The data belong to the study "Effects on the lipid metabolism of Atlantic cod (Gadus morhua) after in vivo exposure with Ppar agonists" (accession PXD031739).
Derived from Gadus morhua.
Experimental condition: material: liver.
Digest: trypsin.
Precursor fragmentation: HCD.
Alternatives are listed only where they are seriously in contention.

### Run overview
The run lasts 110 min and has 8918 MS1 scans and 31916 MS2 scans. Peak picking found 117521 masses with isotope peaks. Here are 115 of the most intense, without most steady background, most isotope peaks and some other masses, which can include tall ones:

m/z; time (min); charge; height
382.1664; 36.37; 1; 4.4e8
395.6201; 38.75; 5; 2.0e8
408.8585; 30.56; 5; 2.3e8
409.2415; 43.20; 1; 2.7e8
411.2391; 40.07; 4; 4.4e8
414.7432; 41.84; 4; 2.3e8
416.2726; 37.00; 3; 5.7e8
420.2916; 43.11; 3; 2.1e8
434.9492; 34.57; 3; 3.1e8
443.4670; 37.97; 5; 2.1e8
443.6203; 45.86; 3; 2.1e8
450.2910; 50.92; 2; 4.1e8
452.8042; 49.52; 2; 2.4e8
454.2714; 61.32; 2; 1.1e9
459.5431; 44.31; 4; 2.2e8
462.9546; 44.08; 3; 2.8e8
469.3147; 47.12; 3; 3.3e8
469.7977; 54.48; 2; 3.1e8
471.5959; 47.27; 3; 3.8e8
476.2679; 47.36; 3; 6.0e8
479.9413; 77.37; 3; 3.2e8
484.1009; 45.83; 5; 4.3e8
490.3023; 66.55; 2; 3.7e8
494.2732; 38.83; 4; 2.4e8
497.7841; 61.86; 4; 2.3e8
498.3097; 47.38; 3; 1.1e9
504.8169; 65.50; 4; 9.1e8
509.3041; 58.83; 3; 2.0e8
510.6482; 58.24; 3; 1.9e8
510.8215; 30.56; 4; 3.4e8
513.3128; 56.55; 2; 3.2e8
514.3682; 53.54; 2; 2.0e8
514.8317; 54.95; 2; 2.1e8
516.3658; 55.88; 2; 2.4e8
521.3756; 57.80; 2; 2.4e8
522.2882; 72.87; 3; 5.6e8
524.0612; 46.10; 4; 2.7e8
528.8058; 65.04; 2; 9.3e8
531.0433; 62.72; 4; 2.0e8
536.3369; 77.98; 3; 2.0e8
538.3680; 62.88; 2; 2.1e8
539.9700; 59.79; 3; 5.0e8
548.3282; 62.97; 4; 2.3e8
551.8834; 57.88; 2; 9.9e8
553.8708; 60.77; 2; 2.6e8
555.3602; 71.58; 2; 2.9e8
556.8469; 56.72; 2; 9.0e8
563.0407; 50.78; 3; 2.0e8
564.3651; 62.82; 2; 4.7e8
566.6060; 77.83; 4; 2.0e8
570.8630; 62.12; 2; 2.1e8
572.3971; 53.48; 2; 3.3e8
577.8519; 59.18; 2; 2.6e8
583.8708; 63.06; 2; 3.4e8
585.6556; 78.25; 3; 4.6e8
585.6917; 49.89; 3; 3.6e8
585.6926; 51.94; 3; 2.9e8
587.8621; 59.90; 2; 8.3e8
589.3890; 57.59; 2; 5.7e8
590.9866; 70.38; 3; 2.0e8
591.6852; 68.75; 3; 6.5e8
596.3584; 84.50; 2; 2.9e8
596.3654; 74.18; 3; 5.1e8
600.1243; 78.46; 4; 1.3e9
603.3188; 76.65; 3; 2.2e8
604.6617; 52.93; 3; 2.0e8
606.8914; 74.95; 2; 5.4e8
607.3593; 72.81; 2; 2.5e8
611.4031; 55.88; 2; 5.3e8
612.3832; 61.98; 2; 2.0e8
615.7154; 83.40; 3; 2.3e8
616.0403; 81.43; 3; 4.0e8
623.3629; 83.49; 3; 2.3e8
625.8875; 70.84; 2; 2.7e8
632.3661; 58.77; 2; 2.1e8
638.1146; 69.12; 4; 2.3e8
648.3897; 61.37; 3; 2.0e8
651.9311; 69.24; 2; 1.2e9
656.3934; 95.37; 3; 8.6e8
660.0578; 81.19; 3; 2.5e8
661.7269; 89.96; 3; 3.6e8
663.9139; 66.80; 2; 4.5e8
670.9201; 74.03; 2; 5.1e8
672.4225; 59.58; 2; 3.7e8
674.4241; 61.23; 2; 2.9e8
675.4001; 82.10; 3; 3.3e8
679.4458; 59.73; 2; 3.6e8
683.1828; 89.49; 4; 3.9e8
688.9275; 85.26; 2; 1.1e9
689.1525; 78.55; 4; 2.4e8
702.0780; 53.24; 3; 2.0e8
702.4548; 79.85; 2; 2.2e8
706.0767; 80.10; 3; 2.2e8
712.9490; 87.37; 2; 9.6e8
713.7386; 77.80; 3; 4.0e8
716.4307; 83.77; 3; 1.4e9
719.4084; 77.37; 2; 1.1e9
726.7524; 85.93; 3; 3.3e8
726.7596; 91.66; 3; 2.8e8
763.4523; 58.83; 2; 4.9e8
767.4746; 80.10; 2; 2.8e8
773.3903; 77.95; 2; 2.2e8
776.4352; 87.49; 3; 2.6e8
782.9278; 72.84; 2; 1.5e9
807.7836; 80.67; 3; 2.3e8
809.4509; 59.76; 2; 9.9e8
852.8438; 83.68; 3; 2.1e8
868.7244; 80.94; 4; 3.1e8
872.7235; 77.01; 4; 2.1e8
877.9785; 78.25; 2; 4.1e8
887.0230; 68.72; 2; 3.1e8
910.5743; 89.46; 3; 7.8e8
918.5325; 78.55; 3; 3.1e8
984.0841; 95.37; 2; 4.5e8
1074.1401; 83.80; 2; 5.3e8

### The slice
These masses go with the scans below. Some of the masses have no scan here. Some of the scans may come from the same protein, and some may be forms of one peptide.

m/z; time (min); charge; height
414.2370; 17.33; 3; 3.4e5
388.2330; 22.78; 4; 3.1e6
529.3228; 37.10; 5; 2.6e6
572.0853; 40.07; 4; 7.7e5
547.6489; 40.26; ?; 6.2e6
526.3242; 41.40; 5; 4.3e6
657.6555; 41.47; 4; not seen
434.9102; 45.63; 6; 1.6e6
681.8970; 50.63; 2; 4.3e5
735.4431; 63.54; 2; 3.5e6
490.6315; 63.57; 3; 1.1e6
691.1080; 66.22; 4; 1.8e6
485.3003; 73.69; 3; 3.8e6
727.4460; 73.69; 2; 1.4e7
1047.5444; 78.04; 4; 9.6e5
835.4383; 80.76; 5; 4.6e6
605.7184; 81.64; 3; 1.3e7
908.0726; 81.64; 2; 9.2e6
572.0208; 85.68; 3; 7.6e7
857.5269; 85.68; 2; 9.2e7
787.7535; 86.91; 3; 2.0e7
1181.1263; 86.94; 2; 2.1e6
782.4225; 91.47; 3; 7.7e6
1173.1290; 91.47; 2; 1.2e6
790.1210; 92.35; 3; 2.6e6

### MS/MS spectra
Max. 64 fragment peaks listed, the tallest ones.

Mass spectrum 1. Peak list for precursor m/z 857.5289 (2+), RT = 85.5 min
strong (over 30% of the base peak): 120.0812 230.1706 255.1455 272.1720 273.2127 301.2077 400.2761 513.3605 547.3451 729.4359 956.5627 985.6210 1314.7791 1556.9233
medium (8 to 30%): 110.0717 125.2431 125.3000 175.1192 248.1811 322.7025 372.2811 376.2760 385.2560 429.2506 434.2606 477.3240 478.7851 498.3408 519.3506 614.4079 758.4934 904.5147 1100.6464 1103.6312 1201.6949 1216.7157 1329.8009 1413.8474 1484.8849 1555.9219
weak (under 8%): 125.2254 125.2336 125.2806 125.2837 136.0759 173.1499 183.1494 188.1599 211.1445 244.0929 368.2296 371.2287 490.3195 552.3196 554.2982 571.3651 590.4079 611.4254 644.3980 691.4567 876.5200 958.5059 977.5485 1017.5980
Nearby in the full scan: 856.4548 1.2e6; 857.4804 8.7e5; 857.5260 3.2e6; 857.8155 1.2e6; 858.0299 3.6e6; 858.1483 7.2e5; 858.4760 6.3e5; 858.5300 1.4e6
Call: [TMT6plex]-AVLTDQVFLLLPR (prob. 0.99)
Source protein: Uncharacterized protein (sdr16c5, A0A8C5AWS1)
Fragment annotation: 175.12 is y1, 272.17 is y2, 385.26 is y3, 498.34 is y4, 611.43 is y5, 758.49 is y6, 985.62 is y8, 1100.65 is y9, 1201.69 is y10, 1314.78 is y11, 1413.85 is y12, 301.21 is b1, 400.28 is b2, 513.36 is b3, 614.41 is b4, 729.44 is b5, 956.56 is b7, 1103.63 is b8, 1216.72 is b9, 1329.80 is b10, 255.15 is y2-17, 368.23 is y3-17, 273.21 is a1, 372.28 is a2, 183.15 is internal-LP-28, 211.14 is internal-LP, 244.09 is internal-DQ, 120.08 is immonium F, 230.17 is whole tag

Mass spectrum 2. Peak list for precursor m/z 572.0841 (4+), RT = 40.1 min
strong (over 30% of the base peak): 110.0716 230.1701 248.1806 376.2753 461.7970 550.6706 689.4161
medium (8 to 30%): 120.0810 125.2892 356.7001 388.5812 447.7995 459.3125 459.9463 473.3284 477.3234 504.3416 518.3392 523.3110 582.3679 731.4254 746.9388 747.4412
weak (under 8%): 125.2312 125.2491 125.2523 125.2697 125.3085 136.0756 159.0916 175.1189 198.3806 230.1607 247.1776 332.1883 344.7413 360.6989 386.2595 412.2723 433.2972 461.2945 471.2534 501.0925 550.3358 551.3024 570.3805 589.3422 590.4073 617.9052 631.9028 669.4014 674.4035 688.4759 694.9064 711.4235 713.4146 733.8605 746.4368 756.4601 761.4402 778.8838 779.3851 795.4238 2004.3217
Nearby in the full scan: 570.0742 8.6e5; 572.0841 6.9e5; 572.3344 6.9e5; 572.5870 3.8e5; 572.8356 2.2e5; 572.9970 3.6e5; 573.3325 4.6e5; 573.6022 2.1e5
Call: [TMT6plex]-TK[TMT6plex]PHIQVDIGGGTM[Oxidation]K[TMT6plex] (prob. 0.90)
Source protein: 78 kDa glucose-regulated protein (hspa5, A0A8C5ADZ0)
Fragment annotation: 376.28 is y1, 523.31 is y2, 795.42 is y6, 688.48 is b2, 344.74 is b2(2+), 461.80 is b4(2+), 518.34 is b5(2+), 582.37 is b6(2+), 388.58 is b6(3+), 631.90 is b7(2+), 689.42 is b8(2+), 459.95 is b8(3+), 459.31 is y2-64, 332.19 is y4-18(2+), 674.40 is y5-64, 360.70 is y5-18(2+), 731.43 is y6-64, 110.07 is immonium H, 230.17 is whole tag

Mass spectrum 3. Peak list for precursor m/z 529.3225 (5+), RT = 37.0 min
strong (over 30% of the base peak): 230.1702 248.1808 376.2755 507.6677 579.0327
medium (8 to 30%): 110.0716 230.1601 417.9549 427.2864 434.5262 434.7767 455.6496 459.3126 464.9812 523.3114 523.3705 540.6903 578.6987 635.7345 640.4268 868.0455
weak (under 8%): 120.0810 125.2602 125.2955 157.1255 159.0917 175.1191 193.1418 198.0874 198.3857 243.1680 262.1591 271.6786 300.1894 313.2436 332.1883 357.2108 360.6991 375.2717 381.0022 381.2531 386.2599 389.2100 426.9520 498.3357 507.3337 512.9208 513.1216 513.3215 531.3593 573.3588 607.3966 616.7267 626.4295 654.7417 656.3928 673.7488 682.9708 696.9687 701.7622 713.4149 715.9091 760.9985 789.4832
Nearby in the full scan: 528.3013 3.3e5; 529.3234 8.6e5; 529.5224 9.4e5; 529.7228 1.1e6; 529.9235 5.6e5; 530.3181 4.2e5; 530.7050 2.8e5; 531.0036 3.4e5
Relative to scan 2, the neutral mass is about 357.27 Da heavier. The peaks in common include scan 2's y1 and y2. Shifted by that mass, divided by the ion's charge: that scan's b2(2+) to 523.37 (b3(2+) here), b4(2+) to 640.43 (b5(2+) here), b5(2+) to 696.97 (b6(2+) here), b6(2+) to 761.00 (b7(2+) here), b6(3+) to 507.67 (b7(3+) here).
Call: [TMT6plex]-K[TMT6plex]TK[TMT6plex]PHIQVDIGGGTM[Oxidation]K[TMT6plex] (prob. 0.90)
Source protein: 78 kDa glucose-regulated protein (hspa5, A0A8C5ADZ0)
Fragment annotation: 376.28 is y1, 523.31 is y2, 262.16 is y2(2+), 523.37 is b3(2+), 640.43 is b5(2+), 427.29 is b5(3+), 696.97 is b6(2+), 464.98 is b6(3+), 761.00 is b7(2+), 507.67 is b7(3+), 540.69 is b8(3+), 868.05 is b9(2+), 579.03 is b9(3+), 616.73 is b10(3+), 635.73 is b11(3+), 654.74 is b12(3+), 673.75 is b13(3+), 459.31 is y2-64, 230.16 is y2-64(2+), 332.19 is y4-18(2+), 360.70 is y5-18(2+), 389.21 is y6-18(2+), 110.07 is immonium H, 230.17 is whole tag

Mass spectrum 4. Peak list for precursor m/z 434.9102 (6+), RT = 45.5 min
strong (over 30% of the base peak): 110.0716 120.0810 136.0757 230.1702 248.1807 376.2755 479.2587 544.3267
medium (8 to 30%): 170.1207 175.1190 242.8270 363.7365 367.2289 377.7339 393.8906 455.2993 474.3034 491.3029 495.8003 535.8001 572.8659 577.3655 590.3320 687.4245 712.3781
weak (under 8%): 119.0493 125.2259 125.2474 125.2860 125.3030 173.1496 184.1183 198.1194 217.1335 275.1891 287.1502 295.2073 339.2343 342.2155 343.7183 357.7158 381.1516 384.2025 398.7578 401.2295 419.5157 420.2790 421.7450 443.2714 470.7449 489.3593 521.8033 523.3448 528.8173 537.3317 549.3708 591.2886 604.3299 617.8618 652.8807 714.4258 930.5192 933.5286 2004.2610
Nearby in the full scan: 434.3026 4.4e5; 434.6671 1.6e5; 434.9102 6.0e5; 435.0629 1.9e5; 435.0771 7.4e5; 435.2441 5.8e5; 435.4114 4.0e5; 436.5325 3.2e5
Call: [TMT6plex]-HPLHQDLHYFPFRPVDK[TMT6plex] (prob. 0.99)
Source protein: phytanoyl-CoA dioxygenase (PHYH, A0A8C4Z9T6)
Fragment annotation: 376.28 is y1, 491.30 is y2, 687.42 is y4, 495.80 is y6(2+), 544.33 is y7(2+), 617.86 is y8(2+), 367.23 is b1, 184.12 is b1(2+), 577.37 is b3, 714.43 is b4, 357.72 is b4(2+), 421.75 is b5(2+), 479.26 is b6(2+), 535.80 is b7(2+), 604.33 is b8(2+), 470.74 is b6-17(2+), 339.23 is a1, 549.37 is a3, 381.15 is internal-HQD, 401.23 is internal-PFR, 591.29 is internal-PLHQD, 712.38 is internal-PFRPVD, 110.07 is immonium H, 120.08 is immonium F, 136.08 is immonium Y, 230.17 is whole tag

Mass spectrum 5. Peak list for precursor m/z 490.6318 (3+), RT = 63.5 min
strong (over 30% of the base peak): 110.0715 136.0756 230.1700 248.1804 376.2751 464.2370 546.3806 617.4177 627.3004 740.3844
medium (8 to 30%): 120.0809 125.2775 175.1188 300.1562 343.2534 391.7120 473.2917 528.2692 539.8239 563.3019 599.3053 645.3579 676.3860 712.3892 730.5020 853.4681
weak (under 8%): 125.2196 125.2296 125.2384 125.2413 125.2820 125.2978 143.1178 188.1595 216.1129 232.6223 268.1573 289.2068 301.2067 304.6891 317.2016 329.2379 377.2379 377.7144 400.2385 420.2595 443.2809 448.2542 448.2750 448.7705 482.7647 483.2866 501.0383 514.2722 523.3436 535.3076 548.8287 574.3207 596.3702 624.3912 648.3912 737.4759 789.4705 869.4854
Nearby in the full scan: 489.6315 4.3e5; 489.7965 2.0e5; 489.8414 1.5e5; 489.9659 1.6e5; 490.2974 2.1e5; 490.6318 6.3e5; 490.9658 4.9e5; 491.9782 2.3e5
Call: [TMT6plex]-SM[Oxidation]YLIAGLK[TMT6plex] (prob. 0.99)
Source protein: Uncharacterized protein (sdr16c5, A0A8C5AWS1)
Fragment annotation: 376.28 is y1, 546.38 is y3, 617.42 is y4, 730.50 is y5, 317.20 is b1, 464.24 is b2, 627.30 is b3, 740.38 is b4, 853.47 is b5, 400.24 is b2-64, 563.30 is b3-64, 676.39 is b4-64, 789.47 is b5-64, 289.21 is a1, 599.31 is a3, 712.39 is a4, 136.08 is immonium Y, 230.17 is whole tag

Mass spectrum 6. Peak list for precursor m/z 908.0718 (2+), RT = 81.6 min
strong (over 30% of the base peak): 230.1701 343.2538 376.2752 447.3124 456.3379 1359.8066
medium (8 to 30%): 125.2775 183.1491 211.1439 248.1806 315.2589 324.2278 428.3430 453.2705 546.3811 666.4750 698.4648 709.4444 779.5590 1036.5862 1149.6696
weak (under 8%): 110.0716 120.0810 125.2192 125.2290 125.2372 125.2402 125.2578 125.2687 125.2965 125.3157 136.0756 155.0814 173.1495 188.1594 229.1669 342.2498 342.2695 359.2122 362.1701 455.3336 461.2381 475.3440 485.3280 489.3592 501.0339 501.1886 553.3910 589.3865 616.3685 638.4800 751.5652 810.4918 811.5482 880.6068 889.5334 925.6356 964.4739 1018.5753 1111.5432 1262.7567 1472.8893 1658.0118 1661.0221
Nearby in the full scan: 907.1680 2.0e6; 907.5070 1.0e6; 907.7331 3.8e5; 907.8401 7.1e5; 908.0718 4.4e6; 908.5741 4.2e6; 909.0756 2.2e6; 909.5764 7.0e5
Call: [TMT6plex]-LLPILEPTYVAK[TMT6plex] (prob. 0.99)
Source protein: Uncharacterized protein (sdr16c5, A0A8C5AWS1)
Fragment annotation: 376.28 is y1, 447.31 is y2, 546.38 is y3, 709.44 is y4, 810.49 is y5, 1036.59 is y7, 1149.67 is y8, 1262.76 is y9, 1359.81 is y10, 1472.89 is y11, 343.25 is b1, 456.34 is b2, 553.39 is b3, 666.48 is b4, 779.56 is b5, 889.53 is y6-18, 1018.58 is y7-18, 315.26 is a1, 428.34 is a2, 638.48 is a4, 751.57 is a5, 183.15 is internal-LP-28, 211.14 is internal-LP, 324.23 is internal-LPI, 362.17 is internal-PTY, 453.27 is internal-PILE, 461.24 is internal-PTYV, 136.08 is immonium Y, 230.17 is whole tag

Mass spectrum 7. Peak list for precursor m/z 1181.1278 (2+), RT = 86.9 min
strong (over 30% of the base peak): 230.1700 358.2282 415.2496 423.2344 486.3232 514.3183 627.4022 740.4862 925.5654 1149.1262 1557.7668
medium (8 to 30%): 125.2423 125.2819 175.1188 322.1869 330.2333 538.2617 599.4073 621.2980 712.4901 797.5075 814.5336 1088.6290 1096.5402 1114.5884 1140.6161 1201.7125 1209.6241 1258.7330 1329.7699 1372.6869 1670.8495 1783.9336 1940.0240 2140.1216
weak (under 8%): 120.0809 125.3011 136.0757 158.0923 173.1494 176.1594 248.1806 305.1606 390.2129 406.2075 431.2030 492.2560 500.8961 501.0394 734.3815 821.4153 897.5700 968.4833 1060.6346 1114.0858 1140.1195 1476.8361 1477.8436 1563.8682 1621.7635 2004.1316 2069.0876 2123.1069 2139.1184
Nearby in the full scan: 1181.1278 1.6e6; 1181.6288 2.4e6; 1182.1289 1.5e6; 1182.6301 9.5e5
Call: [TMT6plex]-QGVLLGQYLGAFSLM[Oxidation]DTFR (prob. 0.99)
Source protein: Uncharacterized protein (sdr16c5, A0A8C5AWS1)
Fragment annotation: 175.12 is y1, 322.19 is y2, 423.23 is y3, 538.26 is y4, 1621.76 is y14, 358.23 is b1, 415.25 is b2, 514.32 is b3, 627.40 is b4, 740.49 is b5, 797.51 is b6, 925.57 is b7, 1088.63 is b8, 1201.71 is b9, 1258.73 is b10, 1329.77 is b11, 1476.84 is b12, 1563.87 is b13, 158.09 is y1-17, 305.16 is y2-17, 406.21 is y3-17, 621.30 is y5-64, 734.38 is y6-64, 821.42 is y7-64, 968.48 is y8-64, 1096.54 is y10-64, 1209.62 is y11-64, 1372.69 is y12-64, 1557.77 is y14-64, 1670.85 is y15-64, 1783.93 is y16-64, 1940.02 is y18-64, 330.23 is a1, 486.32 is a3, 599.41 is a4, 712.49 is a5, 897.57 is a7, 1060.63 is a8, 1149.13 is prec-64(2+), 120.08 is immonium F, 136.08 is immonium Y, 230.17 is whole tag, 1477.84 is b12 13C

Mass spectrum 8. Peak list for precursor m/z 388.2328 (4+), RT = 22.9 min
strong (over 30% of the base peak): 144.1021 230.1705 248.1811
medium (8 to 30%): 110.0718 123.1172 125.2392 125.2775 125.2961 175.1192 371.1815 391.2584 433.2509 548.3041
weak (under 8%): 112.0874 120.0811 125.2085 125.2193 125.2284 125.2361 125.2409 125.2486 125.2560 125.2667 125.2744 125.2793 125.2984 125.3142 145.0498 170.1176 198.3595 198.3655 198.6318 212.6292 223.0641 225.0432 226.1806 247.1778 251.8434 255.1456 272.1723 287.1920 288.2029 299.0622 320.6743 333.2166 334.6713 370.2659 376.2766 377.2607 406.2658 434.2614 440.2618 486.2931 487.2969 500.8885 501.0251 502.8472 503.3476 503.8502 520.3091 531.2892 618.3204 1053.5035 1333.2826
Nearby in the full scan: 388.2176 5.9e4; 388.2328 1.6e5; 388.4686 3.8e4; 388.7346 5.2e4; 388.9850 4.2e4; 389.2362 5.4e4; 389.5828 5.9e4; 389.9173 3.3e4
Call: unknown

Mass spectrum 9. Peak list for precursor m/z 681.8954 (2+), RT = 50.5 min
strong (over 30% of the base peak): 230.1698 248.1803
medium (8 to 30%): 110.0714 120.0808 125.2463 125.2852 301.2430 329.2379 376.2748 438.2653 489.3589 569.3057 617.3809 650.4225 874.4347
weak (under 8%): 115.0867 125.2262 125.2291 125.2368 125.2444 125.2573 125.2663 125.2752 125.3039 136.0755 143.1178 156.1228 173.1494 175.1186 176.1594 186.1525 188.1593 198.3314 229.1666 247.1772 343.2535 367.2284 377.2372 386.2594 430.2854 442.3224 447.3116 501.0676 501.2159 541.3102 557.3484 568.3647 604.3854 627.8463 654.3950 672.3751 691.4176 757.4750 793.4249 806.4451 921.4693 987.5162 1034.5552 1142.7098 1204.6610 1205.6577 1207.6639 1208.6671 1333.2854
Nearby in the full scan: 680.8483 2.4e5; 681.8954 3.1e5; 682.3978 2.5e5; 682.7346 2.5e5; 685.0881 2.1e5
Call: [TMT6plex]-VIDDSDLK[TMT6plex] (prob. 0.99)
Source protein: 78 kDa glucose-regulated protein (hspa5, A0A8C5ADZ0)
Fragment annotation: 376.27 is y1, 489.36 is y2, 604.39 is y3, 691.42 is y4, 806.45 is y5, 921.47 is y6, 1034.56 is y7, 329.24 is b1, 442.32 is b2, 557.35 is b3, 672.38 is b4, 874.43 is b6, 987.52 is b7, 301.24 is a1, 230.17 is whole tag

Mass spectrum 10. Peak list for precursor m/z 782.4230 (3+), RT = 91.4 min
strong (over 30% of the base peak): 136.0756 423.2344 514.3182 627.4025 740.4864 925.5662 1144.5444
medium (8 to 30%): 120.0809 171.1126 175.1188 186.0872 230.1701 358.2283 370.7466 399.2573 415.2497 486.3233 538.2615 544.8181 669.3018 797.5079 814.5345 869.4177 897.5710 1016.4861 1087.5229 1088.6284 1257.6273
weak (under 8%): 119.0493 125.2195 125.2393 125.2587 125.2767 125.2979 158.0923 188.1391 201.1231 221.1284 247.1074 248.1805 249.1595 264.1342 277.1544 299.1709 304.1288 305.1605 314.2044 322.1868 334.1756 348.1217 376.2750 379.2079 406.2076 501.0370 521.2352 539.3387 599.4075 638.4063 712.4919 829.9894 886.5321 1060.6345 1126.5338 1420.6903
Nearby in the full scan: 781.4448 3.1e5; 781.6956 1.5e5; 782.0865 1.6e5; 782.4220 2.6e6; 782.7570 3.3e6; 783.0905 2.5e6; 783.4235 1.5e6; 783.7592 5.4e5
Compared with scan 7, this peptide measures about 15.99 Da lighter. Recurring here: that scan's b5, b6, b7, b8, y1, y2, y3 and y4.
Call: [TMT6plex]-QGVLLGQYLGAFSLMDTFR (prob. 0.99)
Source protein: Uncharacterized protein (sdr16c5, A0A8C5AWS1)
Fragment annotation: 175.12 is y1, 322.19 is y2, 423.23 is y3, 538.26 is y4, 669.30 is y5, 869.42 is y7, 1016.49 is y8, 1087.52 is y9, 1144.54 is y10, 1257.63 is y11, 1420.69 is y12, 358.23 is b1, 415.25 is b2, 514.32 is b3, 627.40 is b4, 740.49 is b5, 797.51 is b6, 925.57 is b7, 1088.63 is b8, 158.09 is y1-17, 305.16 is y2-17, 406.21 is y3-17, 521.24 is y4-17, 1126.53 is y10-18, 486.32 is a3, 599.41 is a4, 712.49 is a5, 897.57 is a7, 1060.63 is a8, 171.11 is internal-LG, 186.09 is internal-GQ, 201.12 is internal-SL, 249.16 is internal-YL-28, 277.15 is internal-YL, 299.17 is internal-LGQ, 334.18 is internal-YLG, 348.12 is internal-MDT, 120.08 is immonium F, 136.08 is immonium Y, 230.17 is whole tag

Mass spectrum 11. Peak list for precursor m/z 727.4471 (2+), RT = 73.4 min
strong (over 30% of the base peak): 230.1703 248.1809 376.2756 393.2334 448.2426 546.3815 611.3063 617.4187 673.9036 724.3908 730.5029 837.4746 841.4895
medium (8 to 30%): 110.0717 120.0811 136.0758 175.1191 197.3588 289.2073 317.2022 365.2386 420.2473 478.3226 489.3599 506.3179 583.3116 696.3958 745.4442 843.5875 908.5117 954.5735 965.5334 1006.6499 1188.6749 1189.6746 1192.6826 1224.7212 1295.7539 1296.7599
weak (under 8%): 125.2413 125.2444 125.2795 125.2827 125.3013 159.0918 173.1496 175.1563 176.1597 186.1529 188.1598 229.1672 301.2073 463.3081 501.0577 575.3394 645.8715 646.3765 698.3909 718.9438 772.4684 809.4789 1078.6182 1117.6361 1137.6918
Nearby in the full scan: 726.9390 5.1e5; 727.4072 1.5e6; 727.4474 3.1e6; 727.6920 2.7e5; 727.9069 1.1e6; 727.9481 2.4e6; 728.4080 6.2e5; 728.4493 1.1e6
Compared with scan 5, this peptide measures about 15.99 Da lighter. Shared peaks include that scan's b1, y1, y3, y4 and y5. Moved by the same mass: that scan's b2 to 448.24, b3 to 611.31, b4 to 724.39, b5 to 837.47.
Call: [TMT6plex]-SMYLIAGLK[TMT6plex] (prob. 0.99)
Source protein: Uncharacterized protein (sdr16c5, A0A8C5AWS1)
Fragment annotation: 376.28 is y1, 489.36 is y2, 546.38 is y3, 617.42 is y4, 730.50 is y5, 843.59 is y6, 1006.65 is y7, 1137.69 is y8, 317.20 is b1, 448.24 is b2, 611.31 is b3, 724.39 is b4, 837.47 is b5, 908.51 is b6, 965.53 is b7, 1078.62 is b8, 289.21 is a1, 420.25 is a2, 583.31 is a3, 696.40 is a4, 809.48 is a5, 136.08 is immonium Y, 230.17 is whole tag

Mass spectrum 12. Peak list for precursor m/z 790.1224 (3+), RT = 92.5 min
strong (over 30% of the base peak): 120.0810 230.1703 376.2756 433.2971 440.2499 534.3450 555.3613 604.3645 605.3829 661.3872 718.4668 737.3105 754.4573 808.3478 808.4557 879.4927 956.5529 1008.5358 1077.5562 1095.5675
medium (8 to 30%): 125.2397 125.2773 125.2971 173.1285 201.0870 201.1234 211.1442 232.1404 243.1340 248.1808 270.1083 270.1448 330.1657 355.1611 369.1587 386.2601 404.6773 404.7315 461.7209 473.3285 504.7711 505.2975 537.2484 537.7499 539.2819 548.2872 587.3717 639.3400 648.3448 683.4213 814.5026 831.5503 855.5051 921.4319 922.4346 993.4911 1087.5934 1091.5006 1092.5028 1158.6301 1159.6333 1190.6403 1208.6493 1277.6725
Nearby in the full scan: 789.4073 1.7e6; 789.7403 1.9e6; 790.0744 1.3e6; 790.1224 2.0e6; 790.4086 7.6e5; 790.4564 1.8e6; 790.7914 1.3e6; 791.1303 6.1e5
Call: [TMT6plex]-FGAVGFAESISLELIATGK[TMT6plex] (prob. 0.99)
Source protein: Uncharacterized protein (sdr16c5, A0A8C5AWS1)
Fragment annotation: 376.28 is y1, 433.30 is y2, 534.35 is y3, 605.38 is y4, 718.47 is y5, 831.55 is y6, 505.30 is b3, 604.36 is b4, 661.39 is b5, 808.46 is b6, 879.49 is b7, 1008.54 is b8, 1095.57 is b9, 1208.65 is b10, 587.37 is y4-18, 1077.56 is b9-18, 1190.64 is b10-18, 1277.67 is b11-18, 173.13 is internal-SI-28, 201.09 is internal-AE, 201.12 is internal-SI, 243.13 is internal-LE, 330.17 is internal-ESI, 120.08 is immonium F, 230.17 is whole tag

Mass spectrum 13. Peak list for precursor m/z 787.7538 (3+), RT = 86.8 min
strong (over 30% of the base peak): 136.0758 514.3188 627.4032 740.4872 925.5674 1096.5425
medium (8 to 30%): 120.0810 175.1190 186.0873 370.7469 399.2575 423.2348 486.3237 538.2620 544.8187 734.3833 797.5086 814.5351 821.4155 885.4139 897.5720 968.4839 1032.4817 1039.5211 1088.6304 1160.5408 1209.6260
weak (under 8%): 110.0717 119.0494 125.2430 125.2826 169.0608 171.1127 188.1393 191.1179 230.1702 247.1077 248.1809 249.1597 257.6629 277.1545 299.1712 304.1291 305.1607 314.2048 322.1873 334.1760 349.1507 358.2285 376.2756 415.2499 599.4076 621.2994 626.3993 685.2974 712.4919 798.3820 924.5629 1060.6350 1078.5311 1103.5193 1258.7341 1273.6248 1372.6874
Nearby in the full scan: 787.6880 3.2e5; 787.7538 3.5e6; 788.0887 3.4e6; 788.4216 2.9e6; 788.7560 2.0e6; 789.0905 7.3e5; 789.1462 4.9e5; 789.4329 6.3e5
The same neutral mass as scan 7, at another charge and at about the same time. Recurring here: scan 7's b6, b7, b8, b10, y1, y2, y3 and y4.
Call: [TMT6plex]-QGVLLGQYLGAFSLM[Oxidation]DTFR (prob. 0.99)
Source protein: Uncharacterized protein (sdr16c5, A0A8C5AWS1)
Fragment annotation: 175.12 is y1, 322.19 is y2, 423.23 is y3, 538.26 is y4, 685.30 is y5, 798.38 is y6, 885.41 is y7, 1032.48 is y8, 1103.52 is y9, 1160.54 is y10, 1273.62 is y11, 358.23 is b1, 415.25 is b2, 514.32 is b3, 627.40 is b4, 740.49 is b5, 797.51 is b6, 925.57 is b7, 1088.63 is b8, 1258.73 is b10, 305.16 is y2-17, 621.30 is y5-64, 734.38 is y6-64, 821.42 is y7-64, 968.48 is y8-64, 1039.52 is y9-64, 1096.54 is y10-64, 1209.63 is y11-64, 1372.69 is y12-64, 486.32 is a3, 599.41 is a4, 712.49 is a5, 897.57 is a7, 1060.64 is a8, 171.11 is internal-LG, 186.09 is internal-GQ, 249.16 is internal-YL-28, 277.15 is internal-YL, 299.17 is internal-LGQ, 334.18 is internal-YLG, 349.15 is internal-GQY, 120.08 is immonium F, 136.08 is immonium Y, 230.17 is whole tag

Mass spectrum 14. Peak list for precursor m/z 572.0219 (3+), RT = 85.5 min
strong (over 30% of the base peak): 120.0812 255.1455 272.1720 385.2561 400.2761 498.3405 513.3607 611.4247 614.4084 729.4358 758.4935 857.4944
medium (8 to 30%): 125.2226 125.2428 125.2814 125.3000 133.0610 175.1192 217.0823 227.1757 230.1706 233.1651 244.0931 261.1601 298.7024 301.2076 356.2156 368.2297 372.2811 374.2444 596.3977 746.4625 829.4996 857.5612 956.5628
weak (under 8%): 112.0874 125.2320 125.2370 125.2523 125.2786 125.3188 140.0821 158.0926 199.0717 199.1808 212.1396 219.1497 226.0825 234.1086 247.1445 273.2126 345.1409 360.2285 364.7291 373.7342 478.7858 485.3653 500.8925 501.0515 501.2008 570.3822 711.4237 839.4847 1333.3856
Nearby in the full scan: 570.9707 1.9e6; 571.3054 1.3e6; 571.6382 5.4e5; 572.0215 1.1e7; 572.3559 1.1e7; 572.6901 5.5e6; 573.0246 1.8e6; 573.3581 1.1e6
The same neutral mass as scan 1, at another charge and at about the same time. The peaks in common include that scan's b5, b7, y1, y2, y3, y4, y5 and y6.
Call: [TMT6plex]-AVLTDQVFLLLPR (prob. 0.99)
Source protein: Uncharacterized protein (sdr16c5, A0A8C5AWS1)
Fragment annotation: 175.12 is y1, 272.17 is y2, 385.26 is y3, 498.34 is y4, 611.42 is y5, 758.49 is y6, 857.56 is y7, 301.21 is b1, 400.28 is b2, 513.36 is b3, 614.41 is b4, 729.44 is b5, 857.49 is b6, 956.56 is b7, 158.09 is y1-17, 255.15 is y2-17, 368.23 is y3-17, 596.40 is b4-18, 711.42 is b5-18, 839.48 is b6-18, 273.21 is a1, 372.28 is a2, 485.37 is a3, 829.50 is a6, 199.07 is internal-TD-18, 199.18 is internal-LL-28, 217.08 is internal-TD, 219.15 is internal-VF-28, 227.18 is internal-LL, 233.17 is internal-FL-28, 244.09 is internal-DQ, 247.14 is internal-VF, 261.16 is internal-FL, 345.14 is internal-TDQ, 360.23 is internal-VFL, 374.24 is internal-FLL, 112.09 is immonium R-17, 120.08 is immonium F, 230.17 is whole tag

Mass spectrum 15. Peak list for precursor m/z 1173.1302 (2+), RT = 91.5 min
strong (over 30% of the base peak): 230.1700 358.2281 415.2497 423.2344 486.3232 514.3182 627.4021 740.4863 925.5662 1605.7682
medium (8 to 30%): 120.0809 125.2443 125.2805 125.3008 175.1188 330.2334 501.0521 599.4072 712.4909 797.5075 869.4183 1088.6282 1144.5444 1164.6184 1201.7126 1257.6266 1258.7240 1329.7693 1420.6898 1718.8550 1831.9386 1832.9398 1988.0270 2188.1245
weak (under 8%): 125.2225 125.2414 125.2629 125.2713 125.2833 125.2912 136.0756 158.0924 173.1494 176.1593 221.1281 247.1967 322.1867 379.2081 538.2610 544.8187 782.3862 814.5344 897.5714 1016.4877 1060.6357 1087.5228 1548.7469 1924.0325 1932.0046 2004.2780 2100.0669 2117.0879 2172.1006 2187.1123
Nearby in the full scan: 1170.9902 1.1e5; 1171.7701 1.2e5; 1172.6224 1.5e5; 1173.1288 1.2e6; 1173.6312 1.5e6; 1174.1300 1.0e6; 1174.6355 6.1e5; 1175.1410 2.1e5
Same neutral mass as scan 10, at another charge and at about the same time. Recurring here: that scan's y3, y4, y7, y8, y9, y10, y11 and y12.
Call: [TMT6plex]-QGVLLGQYLGAFSLMDTFR (prob. 0.99)
Source protein: Uncharacterized protein (sdr16c5, A0A8C5AWS1)
Fragment annotation: 175.12 is y1, 322.19 is y2, 423.23 is y3, 538.26 is y4, 782.39 is y6, 869.42 is y7, 1016.49 is y8, 1087.52 is y9, 1144.54 is y10, 1257.63 is y11, 1420.69 is y12, 1548.75 is y13, 1605.77 is y14, 1718.86 is y15, 1831.94 is y16, 1988.03 is y18, 358.23 is b1, 415.25 is b2, 514.32 is b3, 627.40 is b4, 740.49 is b5, 797.51 is b6, 925.57 is b7, 1088.63 is b8, 1201.71 is b9, 1258.72 is b10, 1329.77 is b11, 158.09 is y1-17, 330.23 is a1, 486.32 is a3, 599.41 is a4, 712.49 is a5, 897.57 is a7, 1060.64 is a8, 1164.62 is prec-17(2+), 120.08 is immonium F, 136.08 is immonium Y, 230.17 is whole tag, 1832.94 is y16 13C

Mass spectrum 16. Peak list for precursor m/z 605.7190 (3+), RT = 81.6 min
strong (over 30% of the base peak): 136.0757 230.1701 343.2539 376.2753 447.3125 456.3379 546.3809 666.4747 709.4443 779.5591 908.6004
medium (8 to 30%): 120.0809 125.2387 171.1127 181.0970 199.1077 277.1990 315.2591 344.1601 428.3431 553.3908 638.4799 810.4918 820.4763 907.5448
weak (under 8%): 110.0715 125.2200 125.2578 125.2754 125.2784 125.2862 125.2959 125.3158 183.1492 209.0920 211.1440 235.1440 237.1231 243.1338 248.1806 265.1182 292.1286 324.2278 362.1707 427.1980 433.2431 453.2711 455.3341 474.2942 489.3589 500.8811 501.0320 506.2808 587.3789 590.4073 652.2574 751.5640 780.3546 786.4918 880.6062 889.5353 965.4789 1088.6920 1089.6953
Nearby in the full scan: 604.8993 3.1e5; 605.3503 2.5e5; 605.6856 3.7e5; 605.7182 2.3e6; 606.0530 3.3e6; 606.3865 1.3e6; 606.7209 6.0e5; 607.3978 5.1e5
The same neutral mass as scan 6, in a different charge state and at about the same time. Shared peaks include scan 6's b3, b4, b5, y1, y2, y3, y4 and y5.
Call: [TMT6plex]-LLPILEPTYVAK[TMT6plex] (prob. 0.99)
Source protein: Uncharacterized protein (sdr16c5, A0A8C5AWS1)
Fragment annotation: 376.28 is y1, 447.31 is y2, 546.38 is y3, 709.44 is y4, 810.49 is y5, 907.54 is y6, 343.25 is b1, 456.34 is b2, 553.39 is b3, 666.47 is b4, 779.56 is b5, 908.60 is b6, 889.54 is y6-18, 1088.69 is b8-18, 315.26 is a1, 428.34 is a2, 638.48 is a4, 751.56 is a5, 880.61 is a6, 171.11 is internal-VA, 181.10 is internal-PT-18, 183.15 is internal-LP-28, 199.11 is internal-PT, 211.14 is internal-LP, 237.12 is internal-TY-28, 243.13 is internal-LE, 265.12 is internal-TY, 324.23 is internal-LPI, 344.16 is internal-PTY-18, 362.17 is internal-PTY, 453.27 is internal-PILE, 136.08 is immonium Y, 230.17 is whole tag, 1089.70 is b8-18 13C

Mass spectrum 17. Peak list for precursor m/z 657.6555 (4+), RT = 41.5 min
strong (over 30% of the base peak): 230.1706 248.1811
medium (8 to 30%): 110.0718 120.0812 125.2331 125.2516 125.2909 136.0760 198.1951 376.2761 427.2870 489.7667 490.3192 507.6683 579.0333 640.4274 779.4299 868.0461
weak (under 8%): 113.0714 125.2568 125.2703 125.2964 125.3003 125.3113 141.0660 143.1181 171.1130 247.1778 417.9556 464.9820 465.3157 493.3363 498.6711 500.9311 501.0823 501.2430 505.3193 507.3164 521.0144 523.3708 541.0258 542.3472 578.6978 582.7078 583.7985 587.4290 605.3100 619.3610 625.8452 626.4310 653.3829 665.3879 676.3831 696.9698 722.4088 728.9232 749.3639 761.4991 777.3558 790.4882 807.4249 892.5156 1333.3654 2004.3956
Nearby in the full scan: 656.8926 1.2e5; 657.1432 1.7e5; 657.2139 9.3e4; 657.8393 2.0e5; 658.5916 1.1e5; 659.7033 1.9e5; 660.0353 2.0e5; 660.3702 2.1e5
Call: [TMT6plex]-K[TMT6plex]TK[TMT6plex]PHIQVDIGGGTMK[TMT6plex] selected as M+1 (prob. 0.99)
Source protein: 78 kDa glucose-regulated protein (hspa5, A0A8C5ADZ0)
Fragment annotation: 376.28 is y1, 507.32 is y2, 665.39 is y4, 722.41 is y5, 779.43 is y6, 892.52 is y7, 587.43 is b1, 523.37 is b3(2+), 640.43 is b5(2+), 427.29 is b5(3+), 696.97 is b6(2+), 464.98 is b6(3+), 507.67 is b7(3+), 868.05 is b9(2+), 579.03 is b9(3+), 110.07 is immonium H, 230.17 is whole tag, 465.32 is b6(3+) 13C

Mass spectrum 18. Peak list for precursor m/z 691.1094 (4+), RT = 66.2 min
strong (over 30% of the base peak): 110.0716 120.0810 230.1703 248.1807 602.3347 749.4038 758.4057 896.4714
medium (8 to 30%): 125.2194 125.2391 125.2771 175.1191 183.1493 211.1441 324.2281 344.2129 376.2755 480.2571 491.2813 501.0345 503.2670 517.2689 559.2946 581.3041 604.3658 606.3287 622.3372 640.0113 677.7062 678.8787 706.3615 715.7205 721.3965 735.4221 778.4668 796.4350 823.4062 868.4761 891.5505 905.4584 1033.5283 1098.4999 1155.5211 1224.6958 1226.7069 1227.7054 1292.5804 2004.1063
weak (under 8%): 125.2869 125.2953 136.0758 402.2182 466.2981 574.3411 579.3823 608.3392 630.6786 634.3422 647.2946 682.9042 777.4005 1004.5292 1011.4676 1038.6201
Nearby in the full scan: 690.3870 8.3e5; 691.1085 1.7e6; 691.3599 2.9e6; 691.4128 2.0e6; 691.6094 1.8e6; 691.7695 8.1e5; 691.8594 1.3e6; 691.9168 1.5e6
Call: [TMT6plex]-GDTVFFHPLLIHGSGMNQTTGFR (prob. 0.99)
Source protein: phytanoyl-CoA dioxygenase (PHYH, A0A8C4Z9T6)
Fragment annotation: 175.12 is y1, 480.26 is y4, 581.30 is y5, 823.41 is y7, 1011.47 is y9, 1098.50 is y10, 1155.52 is y11, 1292.58 is y12, 402.22 is b2, 503.27 is b3, 602.33 is b4, 749.40 is b5, 896.47 is b6, 1033.53 is b7, 517.27 is b7(2+), 622.34 is b9(2+), 678.88 is b10(2+), 735.42 is b11(2+), 574.34 is a4, 868.48 is a6, 183.15 is internal-PL-28, 211.14 is internal-PL, 324.23 is internal-PLL, 110.07 is immonium H, 120.08 is immonium F, 230.17 is whole tag

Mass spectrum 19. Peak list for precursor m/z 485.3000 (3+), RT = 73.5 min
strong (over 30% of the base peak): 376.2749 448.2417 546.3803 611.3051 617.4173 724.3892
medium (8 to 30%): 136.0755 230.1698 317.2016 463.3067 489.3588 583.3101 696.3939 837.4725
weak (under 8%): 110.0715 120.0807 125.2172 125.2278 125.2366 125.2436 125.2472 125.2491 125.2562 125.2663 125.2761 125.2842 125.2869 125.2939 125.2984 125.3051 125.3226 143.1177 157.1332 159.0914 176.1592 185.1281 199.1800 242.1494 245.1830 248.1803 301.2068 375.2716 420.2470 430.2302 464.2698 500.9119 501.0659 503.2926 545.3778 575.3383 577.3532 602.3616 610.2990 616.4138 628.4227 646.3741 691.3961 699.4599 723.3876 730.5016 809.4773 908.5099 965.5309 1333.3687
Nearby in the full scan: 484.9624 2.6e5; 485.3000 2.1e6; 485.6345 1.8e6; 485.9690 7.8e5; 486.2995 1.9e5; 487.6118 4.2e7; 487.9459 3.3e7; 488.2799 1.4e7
Same neutral mass as scan 11, at another charge and at about the same time. Recurring here: that scan's b5, b6, b7, y1, y2, y3, y4 and y5.
Call: [TMT6plex]-SMYLIAGLK[TMT6plex] (prob. 0.99)
Source protein: Uncharacterized protein (sdr16c5, A0A8C5AWS1)
Fragment annotation: 376.27 is y1, 489.36 is y2, 245.18 is y2(2+), 546.38 is y3, 617.42 is y4, 730.50 is y5, 317.20 is b1, 448.24 is b2, 611.31 is b3, 724.39 is b4, 837.47 is b5, 908.51 is b6, 965.53 is b7, 430.23 is b2-18, 420.25 is a2, 583.31 is a3, 696.39 is a4, 809.48 is a5, 157.13 is internal-IA-28, 185.13 is internal-IA, 242.15 is internal-IAG, 136.08 is immonium Y, 230.17 is whole tag

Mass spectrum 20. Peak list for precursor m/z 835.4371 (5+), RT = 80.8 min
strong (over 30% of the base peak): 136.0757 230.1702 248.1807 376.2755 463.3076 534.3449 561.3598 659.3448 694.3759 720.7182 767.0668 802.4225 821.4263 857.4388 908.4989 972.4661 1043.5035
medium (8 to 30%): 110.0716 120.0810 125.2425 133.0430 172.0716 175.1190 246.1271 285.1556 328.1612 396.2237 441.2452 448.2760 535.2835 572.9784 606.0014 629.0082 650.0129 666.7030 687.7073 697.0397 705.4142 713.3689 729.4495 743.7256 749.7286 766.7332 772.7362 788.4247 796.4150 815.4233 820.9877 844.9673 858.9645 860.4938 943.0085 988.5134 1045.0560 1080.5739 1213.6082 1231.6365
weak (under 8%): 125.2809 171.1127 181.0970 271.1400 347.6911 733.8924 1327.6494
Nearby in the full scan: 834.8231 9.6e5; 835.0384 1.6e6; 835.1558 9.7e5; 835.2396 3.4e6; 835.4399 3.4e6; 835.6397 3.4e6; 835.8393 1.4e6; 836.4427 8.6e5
Call: [TMT6plex]-AFLPAMIANNHGHLVC[Carbamidomethyl]IASSAGLIGVN[Deamidated]GLADYC[Carbamidomethyl]ASK[TMT6plex] selected as M+1 (prob. 0.45); else [TMT6plex]-AFLPAMIANNHGHLVC[Carbamidomethyl]IASSAGLIGVNGLADYC[Carbamidomethyl]ASK[TMT6plex] selected as M+2 (prob. 0.40)
A deamidated peptide is hard to tell from a heavier isotope of the unmodified one.
Source protein: Uncharacterized protein (sdr16c5, A0A8C5AWS1)
Fragment annotation for the leading candidate: 376.28 is y1, 463.31 is y2, 534.34 is y3, 694.38 is y4, 347.69 is y4(2+), 857.44 is y5, 972.47 is y6, 1043.50 is y7, 1213.61 is y9, 448.28 is b2, 561.36 is b3, 729.45 is b5, 860.49 is b6, 733.89 is b12(2+), 802.42 is b13(2+), 535.28 is b13(3+), 858.96 is b14(2+), 572.98 is b14(3+), 908.50 is b15(2+), 606.00 is b15(3+), 988.51 is b16(2+), 659.34 is b16(3+), 1045.06 is b17(2+), 697.04 is b17(3+), 1080.57 is b18(2+), 720.72 is b18(3+), 749.73 is b19(3+), 1231.64 is b22(2+), 821.43 is b22(3+), 171.11 is internal-GL, 110.07 is immonium H, 120.08 is immonium F, 133.04 is immonium C(cam), 136.08 is immonium Y, 230.17 is whole tag

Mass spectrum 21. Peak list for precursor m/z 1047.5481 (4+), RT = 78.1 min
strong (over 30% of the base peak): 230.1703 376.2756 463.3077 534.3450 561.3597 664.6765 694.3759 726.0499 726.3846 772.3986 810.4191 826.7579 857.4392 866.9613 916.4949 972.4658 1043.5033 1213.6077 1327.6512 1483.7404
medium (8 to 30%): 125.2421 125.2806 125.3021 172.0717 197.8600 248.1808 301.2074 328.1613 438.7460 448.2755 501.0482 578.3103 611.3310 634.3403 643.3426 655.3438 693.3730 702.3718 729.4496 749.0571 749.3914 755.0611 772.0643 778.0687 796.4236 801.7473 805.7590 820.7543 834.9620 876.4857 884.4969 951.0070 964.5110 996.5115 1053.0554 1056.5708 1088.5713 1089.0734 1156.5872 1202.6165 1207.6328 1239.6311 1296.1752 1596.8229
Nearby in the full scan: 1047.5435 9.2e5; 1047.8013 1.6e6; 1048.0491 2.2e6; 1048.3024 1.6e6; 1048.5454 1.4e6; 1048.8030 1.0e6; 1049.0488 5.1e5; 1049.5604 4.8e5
Call: [TMT6plex]-AFLPAM[Oxidation]IANNHGHLVC[Carbamidomethyl]IASSAGLIGVNGLADYC[Carbamidomethyl]ASK[TMT6plex] (prob. 0.99)
Source protein: Uncharacterized protein (sdr16c5, A0A8C5AWS1)
Fragment annotation: 376.28 is y1, 463.31 is y2, 534.35 is y3, 694.38 is y4, 857.44 is y5, 972.47 is y6, 1043.50 is y7, 1156.59 is y8, 1213.61 is y9, 1327.65 is y10, 1483.74 is y12, 1596.82 is y13, 301.21 is b1, 448.28 is b2, 561.36 is b3, 729.45 is b5, 876.49 is b6, 810.42 is b13(2+), 866.96 is b14(2+), 578.31 is b14(3+), 916.49 is b15(2+), 611.33 is b15(3+), 996.51 is b16(2+), 664.68 is b16(3+), 1053.06 is b17(2+), 702.37 is b17(3+), 1088.57 is b18(2+), 726.05 is b18(3+), 755.06 is b19(3+), 1239.63 is b22(2+), 826.76 is b22(3+), 1296.18 is b23(2+), 1202.62 is b21-17(2+), 172.07 is internal-NG, 328.16 is internal-GVNG, 230.17 is whole tag, 726.38 is b18(3+) 13C, 1089.07 is b18(2+) 13C

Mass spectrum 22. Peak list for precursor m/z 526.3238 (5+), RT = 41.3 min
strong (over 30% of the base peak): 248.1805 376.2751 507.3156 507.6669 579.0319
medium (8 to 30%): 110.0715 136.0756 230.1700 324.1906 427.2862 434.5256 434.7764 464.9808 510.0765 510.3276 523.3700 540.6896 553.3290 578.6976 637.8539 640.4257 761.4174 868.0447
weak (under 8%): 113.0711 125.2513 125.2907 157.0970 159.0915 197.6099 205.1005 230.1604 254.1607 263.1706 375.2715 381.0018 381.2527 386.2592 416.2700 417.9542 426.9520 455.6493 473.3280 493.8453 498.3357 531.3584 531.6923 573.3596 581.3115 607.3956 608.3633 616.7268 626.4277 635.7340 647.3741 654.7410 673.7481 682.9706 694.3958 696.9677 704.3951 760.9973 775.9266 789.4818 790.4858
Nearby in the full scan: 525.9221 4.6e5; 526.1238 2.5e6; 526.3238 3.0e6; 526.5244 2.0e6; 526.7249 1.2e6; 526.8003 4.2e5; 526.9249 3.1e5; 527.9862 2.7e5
Call: [TMT6plex]-K[TMT6plex]TK[TMT6plex]PHIQVDIGGGTMK[TMT6plex] selected as M+1 (prob. 0.99)
Source protein: 78 kDa glucose-regulated protein (hspa5, A0A8C5ADZ0)
Fragment annotation: 376.28 is y1, 507.32 is y2, 254.16 is y2(2+), 608.36 is y3, 523.37 is b3(2+), 640.43 is b5(2+), 427.29 is b5(3+), 696.97 is b6(2+), 464.98 is b6(3+), 761.00 is b7(2+), 507.67 is b7(3+), 540.69 is b8(3+), 868.04 is b9(2+), 579.03 is b9(3+), 616.73 is b10(3+), 635.73 is b11(3+), 654.74 is b12(3+), 673.75 is b13(3+), 647.37 is y4-18, 324.19 is y4-18(2+), 704.40 is y5-18, 761.42 is y6-18, 110.07 is immonium H, 230.17 is whole tag

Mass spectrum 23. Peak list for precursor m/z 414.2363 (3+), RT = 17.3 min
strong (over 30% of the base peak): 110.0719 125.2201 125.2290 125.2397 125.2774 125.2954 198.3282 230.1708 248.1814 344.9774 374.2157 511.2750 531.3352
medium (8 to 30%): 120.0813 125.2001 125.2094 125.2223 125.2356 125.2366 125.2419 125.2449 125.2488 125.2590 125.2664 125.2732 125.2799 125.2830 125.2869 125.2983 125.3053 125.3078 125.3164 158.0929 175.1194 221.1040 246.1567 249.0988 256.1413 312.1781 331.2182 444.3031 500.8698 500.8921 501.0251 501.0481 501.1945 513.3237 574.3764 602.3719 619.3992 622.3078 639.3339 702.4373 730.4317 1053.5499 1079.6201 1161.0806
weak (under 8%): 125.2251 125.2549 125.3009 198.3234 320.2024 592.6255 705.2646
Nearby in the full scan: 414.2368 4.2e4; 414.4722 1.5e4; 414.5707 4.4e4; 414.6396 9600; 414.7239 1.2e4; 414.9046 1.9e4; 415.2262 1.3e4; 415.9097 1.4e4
Call: [TMT6plex]-TLSAQHQAR (prob. 0.99)
Source protein: 78 kDa glucose-regulated protein (hspa5, A0A8C5ADZ0)
Fragment annotation: 175.12 is y1, 246.16 is y2, 374.22 is y3, 511.28 is y4, 256.14 is y4(2+), 639.33 is y5, 331.22 is b1, 444.30 is b2, 531.34 is b3, 602.37 is b4, 730.43 is b5, 158.09 is y1-17, 622.31 is y5-17, 513.32 is b3-18, 574.38 is a4, 702.44 is a5, 110.07 is immonium H, 230.17 is whole tag

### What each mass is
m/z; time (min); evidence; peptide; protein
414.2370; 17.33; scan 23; [TMT6plex]-TLSAQHQAR; hspa5
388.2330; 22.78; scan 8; no label; -
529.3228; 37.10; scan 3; [TMT6plex]-K[TMT6plex]TK[TMT6plex]PHIQVDIGGGTM[Oxidation]K[TMT6plex]; hspa5
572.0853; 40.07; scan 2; [TMT6plex]-TK[TMT6plex]PHIQVDIGGGTM[Oxidation]K[TMT6plex]; hspa5
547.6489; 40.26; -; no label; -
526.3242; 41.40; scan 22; [TMT6plex]-K[TMT6plex]TK[TMT6plex]PHIQVDIGGGTMK[TMT6plex] selected as M+1; hspa5
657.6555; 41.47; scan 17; [TMT6plex]-K[TMT6plex]TK[TMT6plex]PHIQVDIGGGTMK[TMT6plex] selected as M+1; hspa5
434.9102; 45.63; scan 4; [TMT6plex]-HPLHQDLHYFPFRPVDK[TMT6plex]; PHYH
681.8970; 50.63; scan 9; [TMT6plex]-VIDDSDLK[TMT6plex]; hspa5
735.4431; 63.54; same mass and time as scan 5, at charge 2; [TMT6plex]-SM[Oxidation]YLIAGLK[TMT6plex]; sdr16c5
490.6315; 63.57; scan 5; [TMT6plex]-SM[Oxidation]YLIAGLK[TMT6plex]; sdr16c5
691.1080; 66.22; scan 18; [TMT6plex]-GDTVFFHPLLIHGSGMNQTTGFR; PHYH
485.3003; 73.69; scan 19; [TMT6plex]-SMYLIAGLK[TMT6plex]; sdr16c5
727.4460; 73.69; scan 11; [TMT6plex]-SMYLIAGLK[TMT6plex]; sdr16c5
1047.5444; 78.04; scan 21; [TMT6plex]-AFLPAM[Oxidation]IANNHGHLVC[Carbamidomethyl]IASSAGLIGVNGLADYC[Carbamidomethyl]ASK[TMT6plex]; sdr16c5
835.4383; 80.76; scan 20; [TMT6plex]-AFLPAMIANNHGHLVC[Carbamidomethyl]IASSAGLIGVN[Deamidated]GLADYC[Carbamidomethyl]ASK[TMT6plex] selected as M+1 (uncertain); sdr16c5
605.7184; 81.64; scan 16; [TMT6plex]-LLPILEPTYVAK[TMT6plex]; sdr16c5
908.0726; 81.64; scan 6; [TMT6plex]-LLPILEPTYVAK[TMT6plex]; sdr16c5
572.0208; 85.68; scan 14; [TMT6plex]-AVLTDQVFLLLPR; sdr16c5
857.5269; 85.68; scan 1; [TMT6plex]-AVLTDQVFLLLPR; sdr16c5
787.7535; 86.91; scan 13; [TMT6plex]-QGVLLGQYLGAFSLM[Oxidation]DTFR; sdr16c5
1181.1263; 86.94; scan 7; [TMT6plex]-QGVLLGQYLGAFSLM[Oxidation]DTFR; sdr16c5
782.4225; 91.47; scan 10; [TMT6plex]-QGVLLGQYLGAFSLMDTFR; sdr16c5
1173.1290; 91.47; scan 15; [TMT6plex]-QGVLLGQYLGAFSLMDTFR; sdr16c5
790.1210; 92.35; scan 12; [TMT6plex]-FGAVGFAESISLELIATGK[TMT6plex]; sdr16c5

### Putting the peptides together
- Scans 1, 5, 6, 7, 10, 11, 12, 13, 14, 15, 16, 19, 20 and 21: 6 peptides of Uncharacterized protein (sdr16c5, A0A8C5AWS1). These scans cover residues 168-222, 250-261, 266-287 and 294-312 of its 319 residues.
- Scans 2, 3, 9, 17, 22 and 23: 4 peptides of 78 kDa glucose-regulated protein (hspa5, A0A8C5ADZ0). These scans cover residues 125-140, 300-308 and 347-354 of its 660 residues.
- Scans 4 and 18: 2 peptides of phytanoyl-CoA dioxygenase (PHYH, A0A8C4Z9T6). These scans cover residues 160-176 and 241-263 of its 313 residues.